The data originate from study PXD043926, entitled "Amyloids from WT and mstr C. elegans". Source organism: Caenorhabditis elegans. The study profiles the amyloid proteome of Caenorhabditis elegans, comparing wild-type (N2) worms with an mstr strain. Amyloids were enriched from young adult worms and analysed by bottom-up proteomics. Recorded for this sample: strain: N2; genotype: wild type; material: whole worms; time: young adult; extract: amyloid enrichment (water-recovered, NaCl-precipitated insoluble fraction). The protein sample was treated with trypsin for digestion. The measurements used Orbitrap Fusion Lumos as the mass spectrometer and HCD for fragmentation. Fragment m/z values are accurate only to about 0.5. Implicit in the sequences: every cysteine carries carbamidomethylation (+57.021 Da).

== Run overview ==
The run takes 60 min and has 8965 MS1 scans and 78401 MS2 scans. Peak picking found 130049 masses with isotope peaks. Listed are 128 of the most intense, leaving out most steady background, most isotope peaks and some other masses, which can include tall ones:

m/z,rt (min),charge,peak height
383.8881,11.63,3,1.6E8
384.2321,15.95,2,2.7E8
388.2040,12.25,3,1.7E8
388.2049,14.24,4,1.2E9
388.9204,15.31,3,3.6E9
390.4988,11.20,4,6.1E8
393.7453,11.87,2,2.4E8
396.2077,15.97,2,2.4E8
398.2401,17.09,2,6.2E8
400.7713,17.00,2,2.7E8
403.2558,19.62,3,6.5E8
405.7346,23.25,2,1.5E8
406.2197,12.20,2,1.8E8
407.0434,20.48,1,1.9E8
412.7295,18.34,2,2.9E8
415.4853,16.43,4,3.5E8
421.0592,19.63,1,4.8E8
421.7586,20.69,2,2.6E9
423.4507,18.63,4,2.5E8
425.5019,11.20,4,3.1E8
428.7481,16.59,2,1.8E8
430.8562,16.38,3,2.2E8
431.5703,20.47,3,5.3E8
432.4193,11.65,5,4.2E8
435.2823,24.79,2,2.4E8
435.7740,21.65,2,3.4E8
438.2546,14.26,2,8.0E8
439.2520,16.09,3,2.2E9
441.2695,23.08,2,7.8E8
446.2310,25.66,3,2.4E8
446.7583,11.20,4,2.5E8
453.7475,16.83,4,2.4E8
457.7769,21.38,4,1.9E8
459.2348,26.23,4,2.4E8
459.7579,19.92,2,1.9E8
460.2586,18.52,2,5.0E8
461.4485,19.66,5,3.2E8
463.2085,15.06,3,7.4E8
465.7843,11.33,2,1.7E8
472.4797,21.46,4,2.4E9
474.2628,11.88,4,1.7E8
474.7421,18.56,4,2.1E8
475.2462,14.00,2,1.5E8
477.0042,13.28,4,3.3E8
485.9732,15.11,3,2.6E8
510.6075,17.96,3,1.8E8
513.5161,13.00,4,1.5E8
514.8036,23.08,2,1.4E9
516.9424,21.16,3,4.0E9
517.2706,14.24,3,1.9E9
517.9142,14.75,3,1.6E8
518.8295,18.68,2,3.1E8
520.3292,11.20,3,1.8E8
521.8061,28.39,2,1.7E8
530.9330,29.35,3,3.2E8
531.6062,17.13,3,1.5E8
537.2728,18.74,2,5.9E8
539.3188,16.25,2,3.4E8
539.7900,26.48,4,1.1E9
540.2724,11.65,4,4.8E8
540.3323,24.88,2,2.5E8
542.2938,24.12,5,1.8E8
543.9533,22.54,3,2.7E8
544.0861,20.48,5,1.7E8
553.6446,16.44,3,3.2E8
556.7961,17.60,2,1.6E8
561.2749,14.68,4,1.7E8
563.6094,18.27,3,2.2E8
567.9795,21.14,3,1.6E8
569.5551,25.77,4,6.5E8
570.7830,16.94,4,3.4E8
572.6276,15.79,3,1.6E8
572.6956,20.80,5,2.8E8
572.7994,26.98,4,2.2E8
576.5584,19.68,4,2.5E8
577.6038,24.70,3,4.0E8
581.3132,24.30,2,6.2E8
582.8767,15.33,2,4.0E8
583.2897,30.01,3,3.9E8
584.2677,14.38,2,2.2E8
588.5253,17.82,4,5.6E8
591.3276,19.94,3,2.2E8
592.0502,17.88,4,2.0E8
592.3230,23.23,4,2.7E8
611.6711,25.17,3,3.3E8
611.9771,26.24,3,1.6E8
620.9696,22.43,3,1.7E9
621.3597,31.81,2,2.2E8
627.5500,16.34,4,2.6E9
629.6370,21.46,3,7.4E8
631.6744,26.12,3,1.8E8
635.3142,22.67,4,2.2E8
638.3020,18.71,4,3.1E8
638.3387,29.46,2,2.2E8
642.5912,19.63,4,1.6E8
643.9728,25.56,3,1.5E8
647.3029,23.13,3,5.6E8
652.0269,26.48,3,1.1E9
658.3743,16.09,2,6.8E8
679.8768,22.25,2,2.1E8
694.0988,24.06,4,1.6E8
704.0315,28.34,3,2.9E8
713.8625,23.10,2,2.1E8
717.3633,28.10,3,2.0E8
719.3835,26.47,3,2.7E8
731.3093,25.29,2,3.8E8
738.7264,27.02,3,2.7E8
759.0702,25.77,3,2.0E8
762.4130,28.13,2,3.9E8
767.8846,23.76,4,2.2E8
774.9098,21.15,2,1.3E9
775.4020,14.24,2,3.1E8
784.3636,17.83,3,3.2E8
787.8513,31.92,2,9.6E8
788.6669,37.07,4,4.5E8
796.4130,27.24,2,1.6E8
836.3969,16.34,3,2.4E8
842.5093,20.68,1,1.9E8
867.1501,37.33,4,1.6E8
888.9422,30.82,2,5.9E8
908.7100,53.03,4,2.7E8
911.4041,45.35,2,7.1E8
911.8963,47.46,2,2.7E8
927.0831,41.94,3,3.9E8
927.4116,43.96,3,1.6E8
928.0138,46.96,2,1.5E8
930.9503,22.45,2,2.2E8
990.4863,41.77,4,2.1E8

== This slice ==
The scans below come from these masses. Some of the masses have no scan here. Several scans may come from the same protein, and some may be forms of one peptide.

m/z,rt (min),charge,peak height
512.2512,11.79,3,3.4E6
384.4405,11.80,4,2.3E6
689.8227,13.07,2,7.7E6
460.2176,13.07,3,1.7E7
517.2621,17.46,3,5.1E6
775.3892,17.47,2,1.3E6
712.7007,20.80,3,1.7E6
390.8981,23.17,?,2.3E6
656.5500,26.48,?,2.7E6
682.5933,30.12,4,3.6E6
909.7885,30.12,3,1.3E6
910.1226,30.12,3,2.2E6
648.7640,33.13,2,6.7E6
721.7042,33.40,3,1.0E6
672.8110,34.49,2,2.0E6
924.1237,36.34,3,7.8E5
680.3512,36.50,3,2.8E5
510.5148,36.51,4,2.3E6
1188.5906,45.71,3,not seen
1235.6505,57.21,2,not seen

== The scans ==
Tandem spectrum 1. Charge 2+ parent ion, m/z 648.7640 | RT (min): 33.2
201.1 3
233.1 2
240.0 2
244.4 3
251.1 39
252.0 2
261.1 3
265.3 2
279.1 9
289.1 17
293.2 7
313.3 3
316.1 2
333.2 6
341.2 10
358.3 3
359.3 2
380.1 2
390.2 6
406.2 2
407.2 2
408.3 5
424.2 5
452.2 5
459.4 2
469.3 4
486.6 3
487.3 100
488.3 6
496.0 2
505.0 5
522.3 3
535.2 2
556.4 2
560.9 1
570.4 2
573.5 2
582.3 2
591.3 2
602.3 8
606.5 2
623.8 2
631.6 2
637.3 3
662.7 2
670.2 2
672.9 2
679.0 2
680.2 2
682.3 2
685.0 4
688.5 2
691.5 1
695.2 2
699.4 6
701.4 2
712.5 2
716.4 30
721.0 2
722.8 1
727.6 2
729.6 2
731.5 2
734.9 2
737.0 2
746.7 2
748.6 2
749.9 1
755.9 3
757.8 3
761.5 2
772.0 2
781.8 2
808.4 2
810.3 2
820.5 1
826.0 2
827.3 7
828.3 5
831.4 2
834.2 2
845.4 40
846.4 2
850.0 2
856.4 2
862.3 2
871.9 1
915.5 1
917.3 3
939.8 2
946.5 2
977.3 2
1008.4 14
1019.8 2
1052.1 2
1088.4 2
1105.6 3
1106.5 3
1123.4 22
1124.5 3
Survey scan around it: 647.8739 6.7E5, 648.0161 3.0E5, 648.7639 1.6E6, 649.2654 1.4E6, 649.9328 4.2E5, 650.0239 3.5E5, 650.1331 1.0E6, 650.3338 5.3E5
Assignments:
ion	m/z
y2	333.2
y3	390.2
y4	487.3
y5	602.3
y6	716.4
y7	845.4
y8	1008.4
y9	1123.4
b2	289.1
b3	452.2
b5	695.2
b6	810.3
y4-H2O	469.3
y6-NH3	699.4
y7-H2O	827.3
y9-H2O	1105.6
a2	261.1
a3	424.2
y4+i	488.3
y7+i	846.4
y9+i	1124.5
Best match: [+42.0106]-MDYENDPGWK
Estimated probability: 99%

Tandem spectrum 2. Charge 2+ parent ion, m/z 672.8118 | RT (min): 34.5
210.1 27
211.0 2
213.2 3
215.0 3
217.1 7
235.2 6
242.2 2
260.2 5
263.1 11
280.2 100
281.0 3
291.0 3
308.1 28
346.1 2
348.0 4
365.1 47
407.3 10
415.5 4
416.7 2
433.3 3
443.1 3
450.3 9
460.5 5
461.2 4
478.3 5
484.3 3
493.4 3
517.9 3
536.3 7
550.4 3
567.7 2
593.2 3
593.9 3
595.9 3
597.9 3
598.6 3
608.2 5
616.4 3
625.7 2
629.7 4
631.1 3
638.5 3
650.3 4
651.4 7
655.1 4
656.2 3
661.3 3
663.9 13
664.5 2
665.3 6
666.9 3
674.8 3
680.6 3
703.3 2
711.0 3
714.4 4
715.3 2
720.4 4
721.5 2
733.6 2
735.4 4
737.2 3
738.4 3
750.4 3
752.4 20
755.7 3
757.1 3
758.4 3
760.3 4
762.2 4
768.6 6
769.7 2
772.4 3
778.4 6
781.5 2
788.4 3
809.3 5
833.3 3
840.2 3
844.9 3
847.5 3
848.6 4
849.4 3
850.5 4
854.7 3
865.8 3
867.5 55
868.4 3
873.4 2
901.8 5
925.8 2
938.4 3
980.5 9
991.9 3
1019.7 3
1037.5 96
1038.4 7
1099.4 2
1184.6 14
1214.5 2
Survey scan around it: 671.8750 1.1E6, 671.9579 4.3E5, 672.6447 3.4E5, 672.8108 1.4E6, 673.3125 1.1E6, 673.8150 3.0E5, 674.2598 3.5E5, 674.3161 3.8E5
Assignments:
ion	m/z
y2	260.2
y3	407.3
y4	536.3
y5	665.3
y6	752.4
y7	867.5
y8	980.5
y9	1037.5
y10	1184.6
b2	308.1
b3	365.1
b4	478.3
b5	593.2
b7	809.3
b8	938.4
y2-H2O	242.2
y6-NH3	735.4
a2	280.2
a4	450.3
precursor-H2O^2	663.9
y7+i	868.4
y9+i	1038.4
Best match: CFGIDSEEFLK
Estimated probability: 99%

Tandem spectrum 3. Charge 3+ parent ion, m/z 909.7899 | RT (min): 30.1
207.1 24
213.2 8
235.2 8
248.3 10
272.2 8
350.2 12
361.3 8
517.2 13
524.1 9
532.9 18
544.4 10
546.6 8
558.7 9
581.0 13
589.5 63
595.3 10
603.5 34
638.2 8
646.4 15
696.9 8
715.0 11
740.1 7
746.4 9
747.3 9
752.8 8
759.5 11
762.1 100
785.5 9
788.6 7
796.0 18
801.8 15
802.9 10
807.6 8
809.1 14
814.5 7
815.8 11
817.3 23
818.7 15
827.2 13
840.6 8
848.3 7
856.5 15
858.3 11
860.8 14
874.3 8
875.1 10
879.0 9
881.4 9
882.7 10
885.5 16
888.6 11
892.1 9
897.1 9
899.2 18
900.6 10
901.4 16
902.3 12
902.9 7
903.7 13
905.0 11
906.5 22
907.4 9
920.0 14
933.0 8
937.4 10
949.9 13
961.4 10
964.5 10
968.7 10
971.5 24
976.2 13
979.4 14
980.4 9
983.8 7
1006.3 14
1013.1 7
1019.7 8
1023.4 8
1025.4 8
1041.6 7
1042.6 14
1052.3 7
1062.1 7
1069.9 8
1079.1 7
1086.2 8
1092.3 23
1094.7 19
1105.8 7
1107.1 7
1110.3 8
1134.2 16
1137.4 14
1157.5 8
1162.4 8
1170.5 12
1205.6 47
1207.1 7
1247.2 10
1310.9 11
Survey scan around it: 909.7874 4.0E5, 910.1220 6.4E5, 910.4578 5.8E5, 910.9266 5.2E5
Assignments:
ion	m/z
y2	248.3
y3	361.3
y5	517.2
y6	646.4
y7	759.5
y9	979.4
y10	1094.7
y14^2	762.1
y15^2	818.7
y22^2	1247.2
b2	235.2
b3	350.2
b7	807.6
b8	906.5
b10	1205.6
b10^2	603.5
b14^2	817.3
b15^2	875.1
b18^2	1041.6
a2	207.1
b8+i	907.4
y9+i	980.4
Best match: AYDSKKNVWIPDSEDGYIEGVITK
Estimated probability: 99%

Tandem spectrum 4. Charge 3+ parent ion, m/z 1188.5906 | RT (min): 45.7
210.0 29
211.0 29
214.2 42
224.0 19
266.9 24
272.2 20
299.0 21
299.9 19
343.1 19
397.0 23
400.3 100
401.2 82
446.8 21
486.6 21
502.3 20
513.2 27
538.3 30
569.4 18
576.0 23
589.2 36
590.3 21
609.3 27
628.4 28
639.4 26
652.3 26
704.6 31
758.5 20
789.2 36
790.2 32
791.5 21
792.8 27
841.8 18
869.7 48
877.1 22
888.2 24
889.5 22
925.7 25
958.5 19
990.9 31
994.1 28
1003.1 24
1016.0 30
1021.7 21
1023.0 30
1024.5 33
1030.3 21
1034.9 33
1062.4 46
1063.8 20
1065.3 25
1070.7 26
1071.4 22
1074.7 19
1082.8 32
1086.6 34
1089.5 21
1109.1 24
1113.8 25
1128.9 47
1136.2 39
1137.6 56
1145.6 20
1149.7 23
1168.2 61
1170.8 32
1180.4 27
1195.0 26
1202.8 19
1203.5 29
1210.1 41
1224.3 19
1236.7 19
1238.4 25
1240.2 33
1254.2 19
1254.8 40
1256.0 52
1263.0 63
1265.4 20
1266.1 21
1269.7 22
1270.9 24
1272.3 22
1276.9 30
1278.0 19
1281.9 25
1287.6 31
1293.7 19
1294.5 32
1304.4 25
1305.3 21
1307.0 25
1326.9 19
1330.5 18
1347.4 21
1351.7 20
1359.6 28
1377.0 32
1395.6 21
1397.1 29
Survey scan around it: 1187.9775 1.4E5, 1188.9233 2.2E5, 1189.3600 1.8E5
Assignments:
ion	m/z
y6	589.2
y8	789.2
y12	1202.8
y21^2	1023.0
y25^2	1254.2
b2	214.2
b3	400.3
b4	513.2
b23^2	1238.4
b24^2	1287.6
y11-H2O	1070.7
Best match: NVWIPDSEDGYIEGVITKTAGDNVTVSIGQGAEK picked at isotope +1
Estimated probability: 90%

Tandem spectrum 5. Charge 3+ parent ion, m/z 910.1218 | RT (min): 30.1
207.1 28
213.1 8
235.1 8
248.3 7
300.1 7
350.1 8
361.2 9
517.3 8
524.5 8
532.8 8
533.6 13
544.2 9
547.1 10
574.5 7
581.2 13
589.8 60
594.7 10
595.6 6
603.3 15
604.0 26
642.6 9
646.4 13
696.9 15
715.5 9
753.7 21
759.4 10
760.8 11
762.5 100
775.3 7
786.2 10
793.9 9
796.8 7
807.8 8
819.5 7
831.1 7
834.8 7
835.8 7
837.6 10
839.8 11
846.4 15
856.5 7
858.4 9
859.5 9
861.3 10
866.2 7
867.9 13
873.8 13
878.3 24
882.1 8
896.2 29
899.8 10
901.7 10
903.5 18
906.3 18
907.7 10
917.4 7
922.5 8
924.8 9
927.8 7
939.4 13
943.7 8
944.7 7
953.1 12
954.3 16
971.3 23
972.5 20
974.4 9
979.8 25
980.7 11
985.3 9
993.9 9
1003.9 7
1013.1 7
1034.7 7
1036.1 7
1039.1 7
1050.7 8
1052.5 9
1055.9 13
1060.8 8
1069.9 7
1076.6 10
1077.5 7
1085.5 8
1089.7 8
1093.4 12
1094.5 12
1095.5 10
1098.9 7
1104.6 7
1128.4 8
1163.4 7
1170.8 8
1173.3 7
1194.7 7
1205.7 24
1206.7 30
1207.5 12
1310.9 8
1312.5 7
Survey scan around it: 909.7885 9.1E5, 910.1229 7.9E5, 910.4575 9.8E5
Assignments:
ion	m/z
y2	248.3
y3	361.2
y5	517.3
y6	646.4
y7	759.4
y8	922.5
y12	1310.9
b2	235.1
b3	350.1
b10	1205.7
b16^2	903.5
b17^2	985.3
y10-H2O	1076.6
y11-NH3	1206.7
a2	207.1
y11-NH3+i	1207.5
Best match: AYDSKKNVWIPDSEDGYIEGVITK picked at isotope +1
Estimated probability: 98%

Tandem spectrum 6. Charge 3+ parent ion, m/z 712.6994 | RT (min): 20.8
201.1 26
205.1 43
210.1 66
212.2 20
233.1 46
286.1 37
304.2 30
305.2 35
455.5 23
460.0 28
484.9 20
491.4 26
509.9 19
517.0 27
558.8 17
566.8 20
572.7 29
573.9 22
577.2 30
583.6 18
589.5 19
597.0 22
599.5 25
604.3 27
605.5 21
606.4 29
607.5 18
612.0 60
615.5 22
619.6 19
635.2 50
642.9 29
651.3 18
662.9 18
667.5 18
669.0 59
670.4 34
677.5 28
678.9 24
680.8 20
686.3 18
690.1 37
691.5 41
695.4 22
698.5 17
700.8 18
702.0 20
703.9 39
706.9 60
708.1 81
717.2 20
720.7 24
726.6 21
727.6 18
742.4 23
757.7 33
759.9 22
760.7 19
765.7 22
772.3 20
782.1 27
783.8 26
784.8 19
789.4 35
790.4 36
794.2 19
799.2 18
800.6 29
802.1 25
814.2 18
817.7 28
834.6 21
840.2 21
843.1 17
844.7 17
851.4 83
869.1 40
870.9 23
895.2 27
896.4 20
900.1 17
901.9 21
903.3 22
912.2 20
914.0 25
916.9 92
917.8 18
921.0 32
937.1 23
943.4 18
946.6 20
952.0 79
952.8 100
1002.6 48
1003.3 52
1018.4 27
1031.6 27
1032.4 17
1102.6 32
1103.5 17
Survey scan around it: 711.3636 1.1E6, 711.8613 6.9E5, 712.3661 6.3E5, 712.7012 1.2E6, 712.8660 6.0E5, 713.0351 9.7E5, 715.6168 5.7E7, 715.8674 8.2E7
Assignments:
ion	m/z
y3	305.2
y5	491.4
y6	604.3
y8	789.4
y10	1031.6
y11	1102.6
y15^2	794.2
y16^2	851.4
y17^2	916.9
y18^3	635.2
y19^2	1002.6
y19^3	669.0
b2	233.1
b3	304.2
b3-H2O	286.1
a2	205.1
y11+i	1103.5
Best match: MTAMNEQKVALEGKLADASK picked at isotope +1
Estimated probability: 95%

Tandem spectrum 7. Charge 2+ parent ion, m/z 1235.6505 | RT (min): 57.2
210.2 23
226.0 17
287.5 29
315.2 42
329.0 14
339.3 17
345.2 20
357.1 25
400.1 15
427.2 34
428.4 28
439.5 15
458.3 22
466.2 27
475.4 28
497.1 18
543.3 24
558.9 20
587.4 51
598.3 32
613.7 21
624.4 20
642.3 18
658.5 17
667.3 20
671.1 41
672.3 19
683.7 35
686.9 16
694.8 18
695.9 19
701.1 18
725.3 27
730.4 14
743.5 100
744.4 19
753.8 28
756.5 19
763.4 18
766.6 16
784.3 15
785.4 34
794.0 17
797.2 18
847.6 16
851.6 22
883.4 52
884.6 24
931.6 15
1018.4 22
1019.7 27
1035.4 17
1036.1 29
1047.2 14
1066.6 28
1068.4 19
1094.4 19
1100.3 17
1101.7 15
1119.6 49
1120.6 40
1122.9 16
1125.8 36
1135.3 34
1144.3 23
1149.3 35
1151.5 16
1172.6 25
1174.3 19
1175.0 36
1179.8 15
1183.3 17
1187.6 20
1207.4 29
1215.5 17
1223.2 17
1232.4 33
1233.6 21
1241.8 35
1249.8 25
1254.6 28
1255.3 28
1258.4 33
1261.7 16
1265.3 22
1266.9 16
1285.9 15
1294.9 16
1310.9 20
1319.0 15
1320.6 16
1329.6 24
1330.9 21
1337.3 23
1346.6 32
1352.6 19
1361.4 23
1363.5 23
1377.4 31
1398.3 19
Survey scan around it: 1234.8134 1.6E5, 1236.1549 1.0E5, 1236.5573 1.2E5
Assignments:
ion	m/z
y3	345.2
y5	587.4
y7	743.5
y9	1018.4
y10	1119.6
y11	1232.4
b4	315.2
b6	543.3
b10	883.4
a9	756.5
y7+i	744.4
b10+i	884.6
y10+i	1120.6
y11+i	1233.6
Best match: ASGVIDAGLVLNQLTCN[+0.9840]GVLEGIR
Estimated probability: 98%

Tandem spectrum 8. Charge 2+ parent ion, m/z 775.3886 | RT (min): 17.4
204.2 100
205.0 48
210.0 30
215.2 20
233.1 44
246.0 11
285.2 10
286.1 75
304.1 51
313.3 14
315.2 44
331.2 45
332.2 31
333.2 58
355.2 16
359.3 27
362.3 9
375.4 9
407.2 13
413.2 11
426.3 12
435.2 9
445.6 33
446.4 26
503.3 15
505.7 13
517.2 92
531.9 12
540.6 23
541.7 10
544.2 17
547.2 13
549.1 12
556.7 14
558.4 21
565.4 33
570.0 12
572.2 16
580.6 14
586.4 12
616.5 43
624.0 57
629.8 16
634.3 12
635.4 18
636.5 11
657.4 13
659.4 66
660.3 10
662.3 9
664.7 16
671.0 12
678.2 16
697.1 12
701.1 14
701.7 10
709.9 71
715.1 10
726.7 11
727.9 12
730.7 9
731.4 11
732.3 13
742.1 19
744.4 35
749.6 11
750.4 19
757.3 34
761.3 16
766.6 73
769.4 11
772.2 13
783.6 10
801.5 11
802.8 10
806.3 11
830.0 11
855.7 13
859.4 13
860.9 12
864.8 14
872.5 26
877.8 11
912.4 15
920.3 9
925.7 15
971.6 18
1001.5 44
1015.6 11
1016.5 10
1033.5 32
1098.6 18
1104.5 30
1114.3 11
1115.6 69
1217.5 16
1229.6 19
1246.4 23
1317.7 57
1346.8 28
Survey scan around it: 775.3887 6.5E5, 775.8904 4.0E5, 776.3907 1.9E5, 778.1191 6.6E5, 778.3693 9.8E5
Assignments:
ion	m/z
y2	204.2
y3	333.2
y5	517.2
y6	616.5
y7	744.4
y8	872.5
y9	1001.5
y10	1115.6
y10^2	558.4
y11^2	624.0
y12	1317.7
y12^2	659.4
y13^2	709.9
b2	233.1
b3	304.1
b4	435.2
b5	549.1
b6	678.2
b7	806.3
b9	1033.5
b10	1104.5
b11	1217.5
b12	1346.8
y3-H2O	315.2
y10-NH3	1098.6
y11-NH3	1229.6
b3-H2O	286.1
b9-H2O	1015.6
a4	407.2
precursor-H2O^2	766.6
Best match: MTAMNEQKVALEGK
Estimated probability: 99%

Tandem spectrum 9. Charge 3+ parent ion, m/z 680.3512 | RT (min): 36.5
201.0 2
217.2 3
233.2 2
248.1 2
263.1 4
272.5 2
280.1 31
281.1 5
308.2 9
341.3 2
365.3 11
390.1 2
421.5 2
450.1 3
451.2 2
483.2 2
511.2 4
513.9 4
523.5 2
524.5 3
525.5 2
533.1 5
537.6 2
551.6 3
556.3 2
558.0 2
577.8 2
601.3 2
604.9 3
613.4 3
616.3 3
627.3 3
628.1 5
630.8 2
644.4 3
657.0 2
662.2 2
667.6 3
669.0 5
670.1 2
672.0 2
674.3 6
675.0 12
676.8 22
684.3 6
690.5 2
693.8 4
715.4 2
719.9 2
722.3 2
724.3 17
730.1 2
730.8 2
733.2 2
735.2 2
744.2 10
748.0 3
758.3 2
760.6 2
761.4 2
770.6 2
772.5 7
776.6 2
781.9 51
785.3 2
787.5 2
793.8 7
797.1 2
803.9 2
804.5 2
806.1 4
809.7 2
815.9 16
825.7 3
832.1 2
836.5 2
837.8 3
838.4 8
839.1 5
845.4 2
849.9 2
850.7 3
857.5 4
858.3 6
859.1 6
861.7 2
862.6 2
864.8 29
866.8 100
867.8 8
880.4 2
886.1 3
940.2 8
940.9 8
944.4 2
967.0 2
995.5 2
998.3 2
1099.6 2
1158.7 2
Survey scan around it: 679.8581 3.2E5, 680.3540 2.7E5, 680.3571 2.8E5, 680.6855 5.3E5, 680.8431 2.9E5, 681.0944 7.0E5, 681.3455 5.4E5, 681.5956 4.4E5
Assignments:
ion	m/z
y12^2	724.3
y14^2	838.4
y15^2	866.8
y16^2	940.2
b2	308.2
b3	365.3
a2	280.1
Best match: CFGIDSEEFLKALTRPR
Estimated probability: 90%

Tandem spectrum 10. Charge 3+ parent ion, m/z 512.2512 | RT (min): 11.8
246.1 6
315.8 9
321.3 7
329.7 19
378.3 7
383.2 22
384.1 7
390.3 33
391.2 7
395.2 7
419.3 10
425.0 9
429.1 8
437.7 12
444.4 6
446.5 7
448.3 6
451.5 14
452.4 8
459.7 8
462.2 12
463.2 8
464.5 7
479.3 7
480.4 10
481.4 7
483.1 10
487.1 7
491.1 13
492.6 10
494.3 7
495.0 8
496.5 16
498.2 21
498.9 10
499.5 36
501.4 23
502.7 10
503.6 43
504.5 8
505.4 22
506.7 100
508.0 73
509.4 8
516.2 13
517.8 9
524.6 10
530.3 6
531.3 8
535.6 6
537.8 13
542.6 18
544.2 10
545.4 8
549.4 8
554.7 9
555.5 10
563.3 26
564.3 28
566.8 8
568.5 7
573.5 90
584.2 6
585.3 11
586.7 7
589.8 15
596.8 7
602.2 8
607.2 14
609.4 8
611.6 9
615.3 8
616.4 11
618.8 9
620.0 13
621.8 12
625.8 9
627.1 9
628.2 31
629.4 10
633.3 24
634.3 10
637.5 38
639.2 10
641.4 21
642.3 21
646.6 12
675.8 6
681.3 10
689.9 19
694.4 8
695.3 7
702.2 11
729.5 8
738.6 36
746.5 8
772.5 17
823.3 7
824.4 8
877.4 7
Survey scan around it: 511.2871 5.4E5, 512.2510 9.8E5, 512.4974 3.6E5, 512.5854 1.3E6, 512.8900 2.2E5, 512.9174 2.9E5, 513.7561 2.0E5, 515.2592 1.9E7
Assignments:
ion	m/z
y3	390.3
y4	505.4
y5	633.3
y6	746.5
y7	877.4
y8^2	503.6
y9^2	568.5
y10^2	646.6
y11^2	689.9
b9^2	573.5
b10^2	637.5
y5-H2O	615.3
b5-NH3	641.4
precursor-H2O^3	506.7
y3+i	391.2
y5+i	634.3
Best match: RSREEMLQDQSR
Estimated probability: 99%

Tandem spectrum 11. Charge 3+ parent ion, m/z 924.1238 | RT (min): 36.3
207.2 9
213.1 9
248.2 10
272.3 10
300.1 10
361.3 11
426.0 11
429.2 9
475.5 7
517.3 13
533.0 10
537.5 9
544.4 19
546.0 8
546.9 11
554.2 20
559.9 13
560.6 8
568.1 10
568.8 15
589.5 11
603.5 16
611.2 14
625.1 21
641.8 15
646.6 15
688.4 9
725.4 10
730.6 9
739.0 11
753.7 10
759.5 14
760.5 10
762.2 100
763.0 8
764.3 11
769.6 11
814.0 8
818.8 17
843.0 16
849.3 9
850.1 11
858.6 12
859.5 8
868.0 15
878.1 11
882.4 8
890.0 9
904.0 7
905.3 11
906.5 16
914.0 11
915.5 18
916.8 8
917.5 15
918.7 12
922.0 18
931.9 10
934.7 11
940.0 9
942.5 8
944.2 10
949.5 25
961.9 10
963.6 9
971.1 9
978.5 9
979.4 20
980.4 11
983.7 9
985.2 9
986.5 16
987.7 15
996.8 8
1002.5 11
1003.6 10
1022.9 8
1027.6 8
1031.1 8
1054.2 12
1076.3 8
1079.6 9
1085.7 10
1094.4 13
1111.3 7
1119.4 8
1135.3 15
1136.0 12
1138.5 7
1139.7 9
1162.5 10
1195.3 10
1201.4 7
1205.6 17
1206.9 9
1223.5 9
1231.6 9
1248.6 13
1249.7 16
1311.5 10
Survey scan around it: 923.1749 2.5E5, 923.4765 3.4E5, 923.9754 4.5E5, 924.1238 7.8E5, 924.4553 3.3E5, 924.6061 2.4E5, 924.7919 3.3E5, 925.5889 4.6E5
Compared with scan 3, this peptide measures about 43.00 Da heavier. Recurring here: that scan's y2, y3, y5, y7, y9 and y14^2. Moved by the same mass, divided by the ion's charge: scan 3's b8 to 949.5, b10 to 1248.6, b10^2 to 625.1.
Assignments:
ion	m/z
y2	248.2
y3	361.3
y5	517.3
y7	759.5
y9	979.4
y11	1223.5
y14^2	762.2
b8	949.5
b8^2	475.5
b10	1248.6
b10^2	625.1
b10-NH3	1231.6
b21^2 or y11-H2O	1205.6
y9+i	980.4
Best match: AYDSKK[+43.0058]NVWIPDSEDGYIEGVITK
Estimated probability: 55%
Lower-ranked matches: AYDSK[+43.0058]KNVWIPDSEDGYIEGVITK (35%)

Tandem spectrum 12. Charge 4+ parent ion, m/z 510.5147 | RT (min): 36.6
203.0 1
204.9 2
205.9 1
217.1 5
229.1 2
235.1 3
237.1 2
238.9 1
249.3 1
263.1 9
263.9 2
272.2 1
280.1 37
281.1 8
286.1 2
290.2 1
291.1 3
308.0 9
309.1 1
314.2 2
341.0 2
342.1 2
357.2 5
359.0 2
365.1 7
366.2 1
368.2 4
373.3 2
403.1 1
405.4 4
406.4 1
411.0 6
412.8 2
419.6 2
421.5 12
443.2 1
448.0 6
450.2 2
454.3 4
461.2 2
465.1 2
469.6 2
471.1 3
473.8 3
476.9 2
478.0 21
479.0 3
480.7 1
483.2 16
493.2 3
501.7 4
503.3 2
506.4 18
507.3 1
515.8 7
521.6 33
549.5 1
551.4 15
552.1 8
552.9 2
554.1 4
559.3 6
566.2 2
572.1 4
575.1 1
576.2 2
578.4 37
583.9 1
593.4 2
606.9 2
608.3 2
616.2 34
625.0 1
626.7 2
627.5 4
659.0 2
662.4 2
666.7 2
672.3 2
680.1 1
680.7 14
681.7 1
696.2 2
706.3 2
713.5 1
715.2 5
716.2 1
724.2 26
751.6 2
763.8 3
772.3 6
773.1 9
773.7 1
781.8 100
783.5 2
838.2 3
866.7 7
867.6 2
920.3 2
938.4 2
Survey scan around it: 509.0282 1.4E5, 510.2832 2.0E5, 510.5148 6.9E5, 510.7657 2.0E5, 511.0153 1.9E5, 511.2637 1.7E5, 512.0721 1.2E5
Same neutral mass as scan 9, at another charge and at about the same time. Recurring here: scan 9's b2, b3, y12^2 and y15^2.
Assignments:
ion	m/z
y7^2	421.5
y9^2	551.4
y10^2	616.2
y11^2	680.7
y12^2	724.2
y12^3	483.2
y13^2	781.8
y13^3	521.6
y15^2	866.7
y15^3	578.4
b2	308.0
b3	365.1
b8	938.4
a2	280.1
y8^2 or b4	478.0
precursor-H2O^4	506.4
b3+i	366.2
Best match: CFGIDSEEFLKALTRPR
Estimated probability: 99%

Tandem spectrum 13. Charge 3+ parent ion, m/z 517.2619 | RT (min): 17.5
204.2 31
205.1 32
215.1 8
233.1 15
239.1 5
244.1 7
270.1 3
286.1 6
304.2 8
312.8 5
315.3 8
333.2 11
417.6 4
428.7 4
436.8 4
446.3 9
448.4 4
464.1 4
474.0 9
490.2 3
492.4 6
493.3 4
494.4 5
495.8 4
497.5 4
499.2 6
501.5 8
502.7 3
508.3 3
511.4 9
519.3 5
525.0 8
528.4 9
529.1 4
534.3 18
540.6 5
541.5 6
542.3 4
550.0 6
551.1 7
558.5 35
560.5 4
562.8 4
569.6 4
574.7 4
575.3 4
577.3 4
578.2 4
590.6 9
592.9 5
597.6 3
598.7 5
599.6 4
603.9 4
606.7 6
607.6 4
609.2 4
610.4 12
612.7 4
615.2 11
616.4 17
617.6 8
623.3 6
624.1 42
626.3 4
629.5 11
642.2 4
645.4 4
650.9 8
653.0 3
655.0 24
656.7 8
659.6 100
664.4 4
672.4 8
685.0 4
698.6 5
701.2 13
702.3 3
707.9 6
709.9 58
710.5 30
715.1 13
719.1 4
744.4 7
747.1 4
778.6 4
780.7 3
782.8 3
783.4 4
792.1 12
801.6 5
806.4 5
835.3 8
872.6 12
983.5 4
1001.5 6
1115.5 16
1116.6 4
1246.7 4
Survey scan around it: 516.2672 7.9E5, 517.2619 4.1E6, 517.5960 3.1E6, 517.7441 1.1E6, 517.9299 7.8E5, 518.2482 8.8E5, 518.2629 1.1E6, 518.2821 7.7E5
The same neutral mass as scan 8, at another charge and at about the same time. Shared peaks include scan 8's y7, y8, y9, y10, y10^2, y11^2, y12^2 and y13^2.
Assignments:
ion	m/z
y2	204.2
y3	333.2
y4	446.3
y6	616.4
y7	744.4
y8	872.6
y8^2	436.8
y9	1001.5
y10	1115.5
y10^2	558.5
y11	1246.7
y11^2	624.1
y12^2	659.6
y13^2	709.9
y13^3	474.0
b2	233.1
b3	304.2
b7	806.4
y3-H2O	315.3
b2-H2O	215.1
b3-H2O	286.1
a2	205.1
precursor-H2O^3	511.4
y6+i	617.6
y10+i	1116.6
Best match: MTAMNEQKVALEGK
Estimated probability: 99%

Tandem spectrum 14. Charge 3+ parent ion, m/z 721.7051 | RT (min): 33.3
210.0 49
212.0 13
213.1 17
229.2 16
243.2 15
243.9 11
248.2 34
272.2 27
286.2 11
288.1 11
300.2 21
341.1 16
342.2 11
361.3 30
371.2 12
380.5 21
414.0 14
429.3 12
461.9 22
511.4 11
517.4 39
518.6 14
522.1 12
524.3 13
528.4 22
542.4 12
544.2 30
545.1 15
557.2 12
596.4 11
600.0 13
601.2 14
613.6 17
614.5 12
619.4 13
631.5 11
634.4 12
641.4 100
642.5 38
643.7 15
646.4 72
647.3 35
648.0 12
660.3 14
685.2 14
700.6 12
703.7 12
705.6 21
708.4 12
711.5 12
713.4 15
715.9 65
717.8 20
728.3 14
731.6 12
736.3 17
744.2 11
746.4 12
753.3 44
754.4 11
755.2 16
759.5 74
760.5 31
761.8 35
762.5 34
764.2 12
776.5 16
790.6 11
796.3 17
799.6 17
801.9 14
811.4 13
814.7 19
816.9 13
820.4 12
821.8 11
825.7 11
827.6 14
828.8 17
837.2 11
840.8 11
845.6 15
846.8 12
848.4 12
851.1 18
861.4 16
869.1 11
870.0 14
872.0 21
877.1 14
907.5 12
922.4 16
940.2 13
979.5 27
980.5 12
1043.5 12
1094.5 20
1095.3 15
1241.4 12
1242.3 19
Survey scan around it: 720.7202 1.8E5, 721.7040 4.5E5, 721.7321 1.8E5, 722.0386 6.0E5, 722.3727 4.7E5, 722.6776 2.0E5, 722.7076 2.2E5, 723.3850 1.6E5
Compared with scan 3, this peptide measures about 564.25 Da lighter. The peaks in common include that scan's y2, y3, y5, y6, y7 and y14^2. Shifted by that mass: that scan's b7 to 243.2 (b2 here), b10 to 641.4 (b5 here).
Assignments:
ion	m/z
y2	248.2
y3	361.3
y5	517.4
y6	646.4
y7	759.5
y13^2	713.4
y14^2	761.8
b2	243.2
b4	528.4
b5	641.4
b4-NH3	511.4
precursor-H2O^3	715.9
y5+i	518.6
b5+i	642.5
y6+i	647.3
y7+i	760.5
Best match: KNVWIPDSEDGYIEGVITK
Estimated probability: 99%

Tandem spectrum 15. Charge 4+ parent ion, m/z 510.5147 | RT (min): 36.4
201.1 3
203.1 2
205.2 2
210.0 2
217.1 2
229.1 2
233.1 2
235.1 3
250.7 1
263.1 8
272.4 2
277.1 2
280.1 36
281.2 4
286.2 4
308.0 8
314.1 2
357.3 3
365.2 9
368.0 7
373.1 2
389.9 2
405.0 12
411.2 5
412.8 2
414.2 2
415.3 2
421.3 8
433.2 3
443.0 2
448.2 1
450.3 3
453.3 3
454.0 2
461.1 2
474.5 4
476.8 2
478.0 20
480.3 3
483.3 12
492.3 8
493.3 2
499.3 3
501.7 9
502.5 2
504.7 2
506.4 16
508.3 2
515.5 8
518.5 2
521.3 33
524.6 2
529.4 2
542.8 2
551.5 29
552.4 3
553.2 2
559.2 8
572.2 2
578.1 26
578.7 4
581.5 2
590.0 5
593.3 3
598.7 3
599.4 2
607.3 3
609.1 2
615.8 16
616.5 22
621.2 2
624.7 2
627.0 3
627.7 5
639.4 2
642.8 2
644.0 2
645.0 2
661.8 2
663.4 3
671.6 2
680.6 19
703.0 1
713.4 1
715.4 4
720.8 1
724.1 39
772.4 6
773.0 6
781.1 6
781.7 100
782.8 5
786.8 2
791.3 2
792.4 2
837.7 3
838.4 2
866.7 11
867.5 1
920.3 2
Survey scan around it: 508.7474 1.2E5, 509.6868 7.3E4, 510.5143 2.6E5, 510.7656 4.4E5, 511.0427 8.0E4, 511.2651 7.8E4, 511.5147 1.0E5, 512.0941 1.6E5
Same precursor as scan 12 and at about the same time. The peaks in common include scan 12's y10^2, y11^2, y12^2, y12^3, y13^2, y13^3, y15^2 and y15^3.
Assignments:
ion	m/z
y7^2	421.3
y8^2	478.0
y9^2	551.5
y10^2	615.8
y11^2	680.6
y12^2	724.1
y12^3	483.3
y13^2	781.7
y13^3	521.3
y14^3	559.2
y15^2	866.7
y15^3	578.1
b2	308.0
b3	365.2
b5	593.3
a2	280.1
precursor-H2O^4	506.4
Best match: CFGIDSEEFLKALTRPR
Estimated probability: 99%

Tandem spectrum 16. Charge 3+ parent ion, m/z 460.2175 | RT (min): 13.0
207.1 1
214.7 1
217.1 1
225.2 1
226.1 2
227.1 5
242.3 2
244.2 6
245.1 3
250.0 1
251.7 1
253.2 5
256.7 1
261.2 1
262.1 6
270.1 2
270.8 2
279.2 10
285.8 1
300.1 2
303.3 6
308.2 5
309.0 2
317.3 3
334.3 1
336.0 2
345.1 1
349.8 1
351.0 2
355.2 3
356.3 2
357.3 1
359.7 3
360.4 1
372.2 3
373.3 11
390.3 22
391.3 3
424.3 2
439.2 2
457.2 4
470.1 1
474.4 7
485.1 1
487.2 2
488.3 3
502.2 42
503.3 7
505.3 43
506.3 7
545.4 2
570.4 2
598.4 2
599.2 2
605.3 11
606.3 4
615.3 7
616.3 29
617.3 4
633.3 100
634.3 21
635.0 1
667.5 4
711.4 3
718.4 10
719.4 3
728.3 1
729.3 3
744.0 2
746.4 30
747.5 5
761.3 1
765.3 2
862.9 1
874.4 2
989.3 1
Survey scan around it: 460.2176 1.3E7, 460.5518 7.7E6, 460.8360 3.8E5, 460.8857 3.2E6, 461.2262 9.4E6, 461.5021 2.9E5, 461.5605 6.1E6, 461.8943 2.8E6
Assignments:
ion	m/z
y2	262.1
y3	390.3
y4	505.3
y4^2	253.2
b4	502.2
y3-H2O	372.2
y4-NH3	488.3
b2-NH3	227.1
b3-H2O	355.2
a5	605.3
a6	718.4
y5-NH3 or b5-NH3	616.3
y5 or b5	633.3
y6 or b6	746.4
y3+i	391.3
b4+i	503.3
y4+i	506.3
Best match: SREEMLQDQSR
Estimated probability: 99%

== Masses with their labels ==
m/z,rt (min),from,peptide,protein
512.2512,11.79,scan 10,RSREEMLQDQSR,myo-2
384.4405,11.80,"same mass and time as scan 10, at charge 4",RSREEMLQDQSR,myo-2
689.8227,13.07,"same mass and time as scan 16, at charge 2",SREEMLQDQSR,myo-2
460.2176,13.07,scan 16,SREEMLQDQSR,myo-2
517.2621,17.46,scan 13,MTAMNEQKVALEGK,myo-2
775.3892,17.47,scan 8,MTAMNEQKVALEGK,myo-2
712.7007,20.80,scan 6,MTAMNEQKVALEGKLADASK picked at isotope +1,myo-2
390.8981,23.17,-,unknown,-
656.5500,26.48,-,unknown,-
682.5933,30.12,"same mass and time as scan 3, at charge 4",AYDSKKNVWIPDSEDGYIEGVITK,myo-2
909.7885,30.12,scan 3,AYDSKKNVWIPDSEDGYIEGVITK,myo-2
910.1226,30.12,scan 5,AYDSKKNVWIPDSEDGYIEGVITK picked at isotope +1,myo-2
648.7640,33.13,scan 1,[+42.0106]-MDYENDPGWK,myo-2
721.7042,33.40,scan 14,KNVWIPDSEDGYIEGVITK,myo-2
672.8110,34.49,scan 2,CFGIDSEEFLK,myo-2
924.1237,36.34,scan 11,AYDSKK[+43.0058]NVWIPDSEDGYIEGVITK (site uncertain),myo-2
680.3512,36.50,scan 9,CFGIDSEEFLKALTRPR,myo-2
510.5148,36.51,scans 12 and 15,CFGIDSEEFLKALTRPR,myo-2
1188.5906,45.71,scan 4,NVWIPDSEDGYIEGVITKTAGDNVTVSIGQGAEK picked at isotope +1,myo-2
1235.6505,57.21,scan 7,ASGVIDAGLVLNQLTCN[+0.9840]GVLEGIR,myo-2

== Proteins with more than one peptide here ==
- Scans 1, 2, 3, 4, 5, 6, 7, 8, 9, 10, 11, 12, 13, 14, 15 and 16: 11 peptides of Myosin-2 (myo-2, P12845). These scans cover residues 1-10, 14-65, 391-407, 693-716 and 921-940 of its 1947 residues.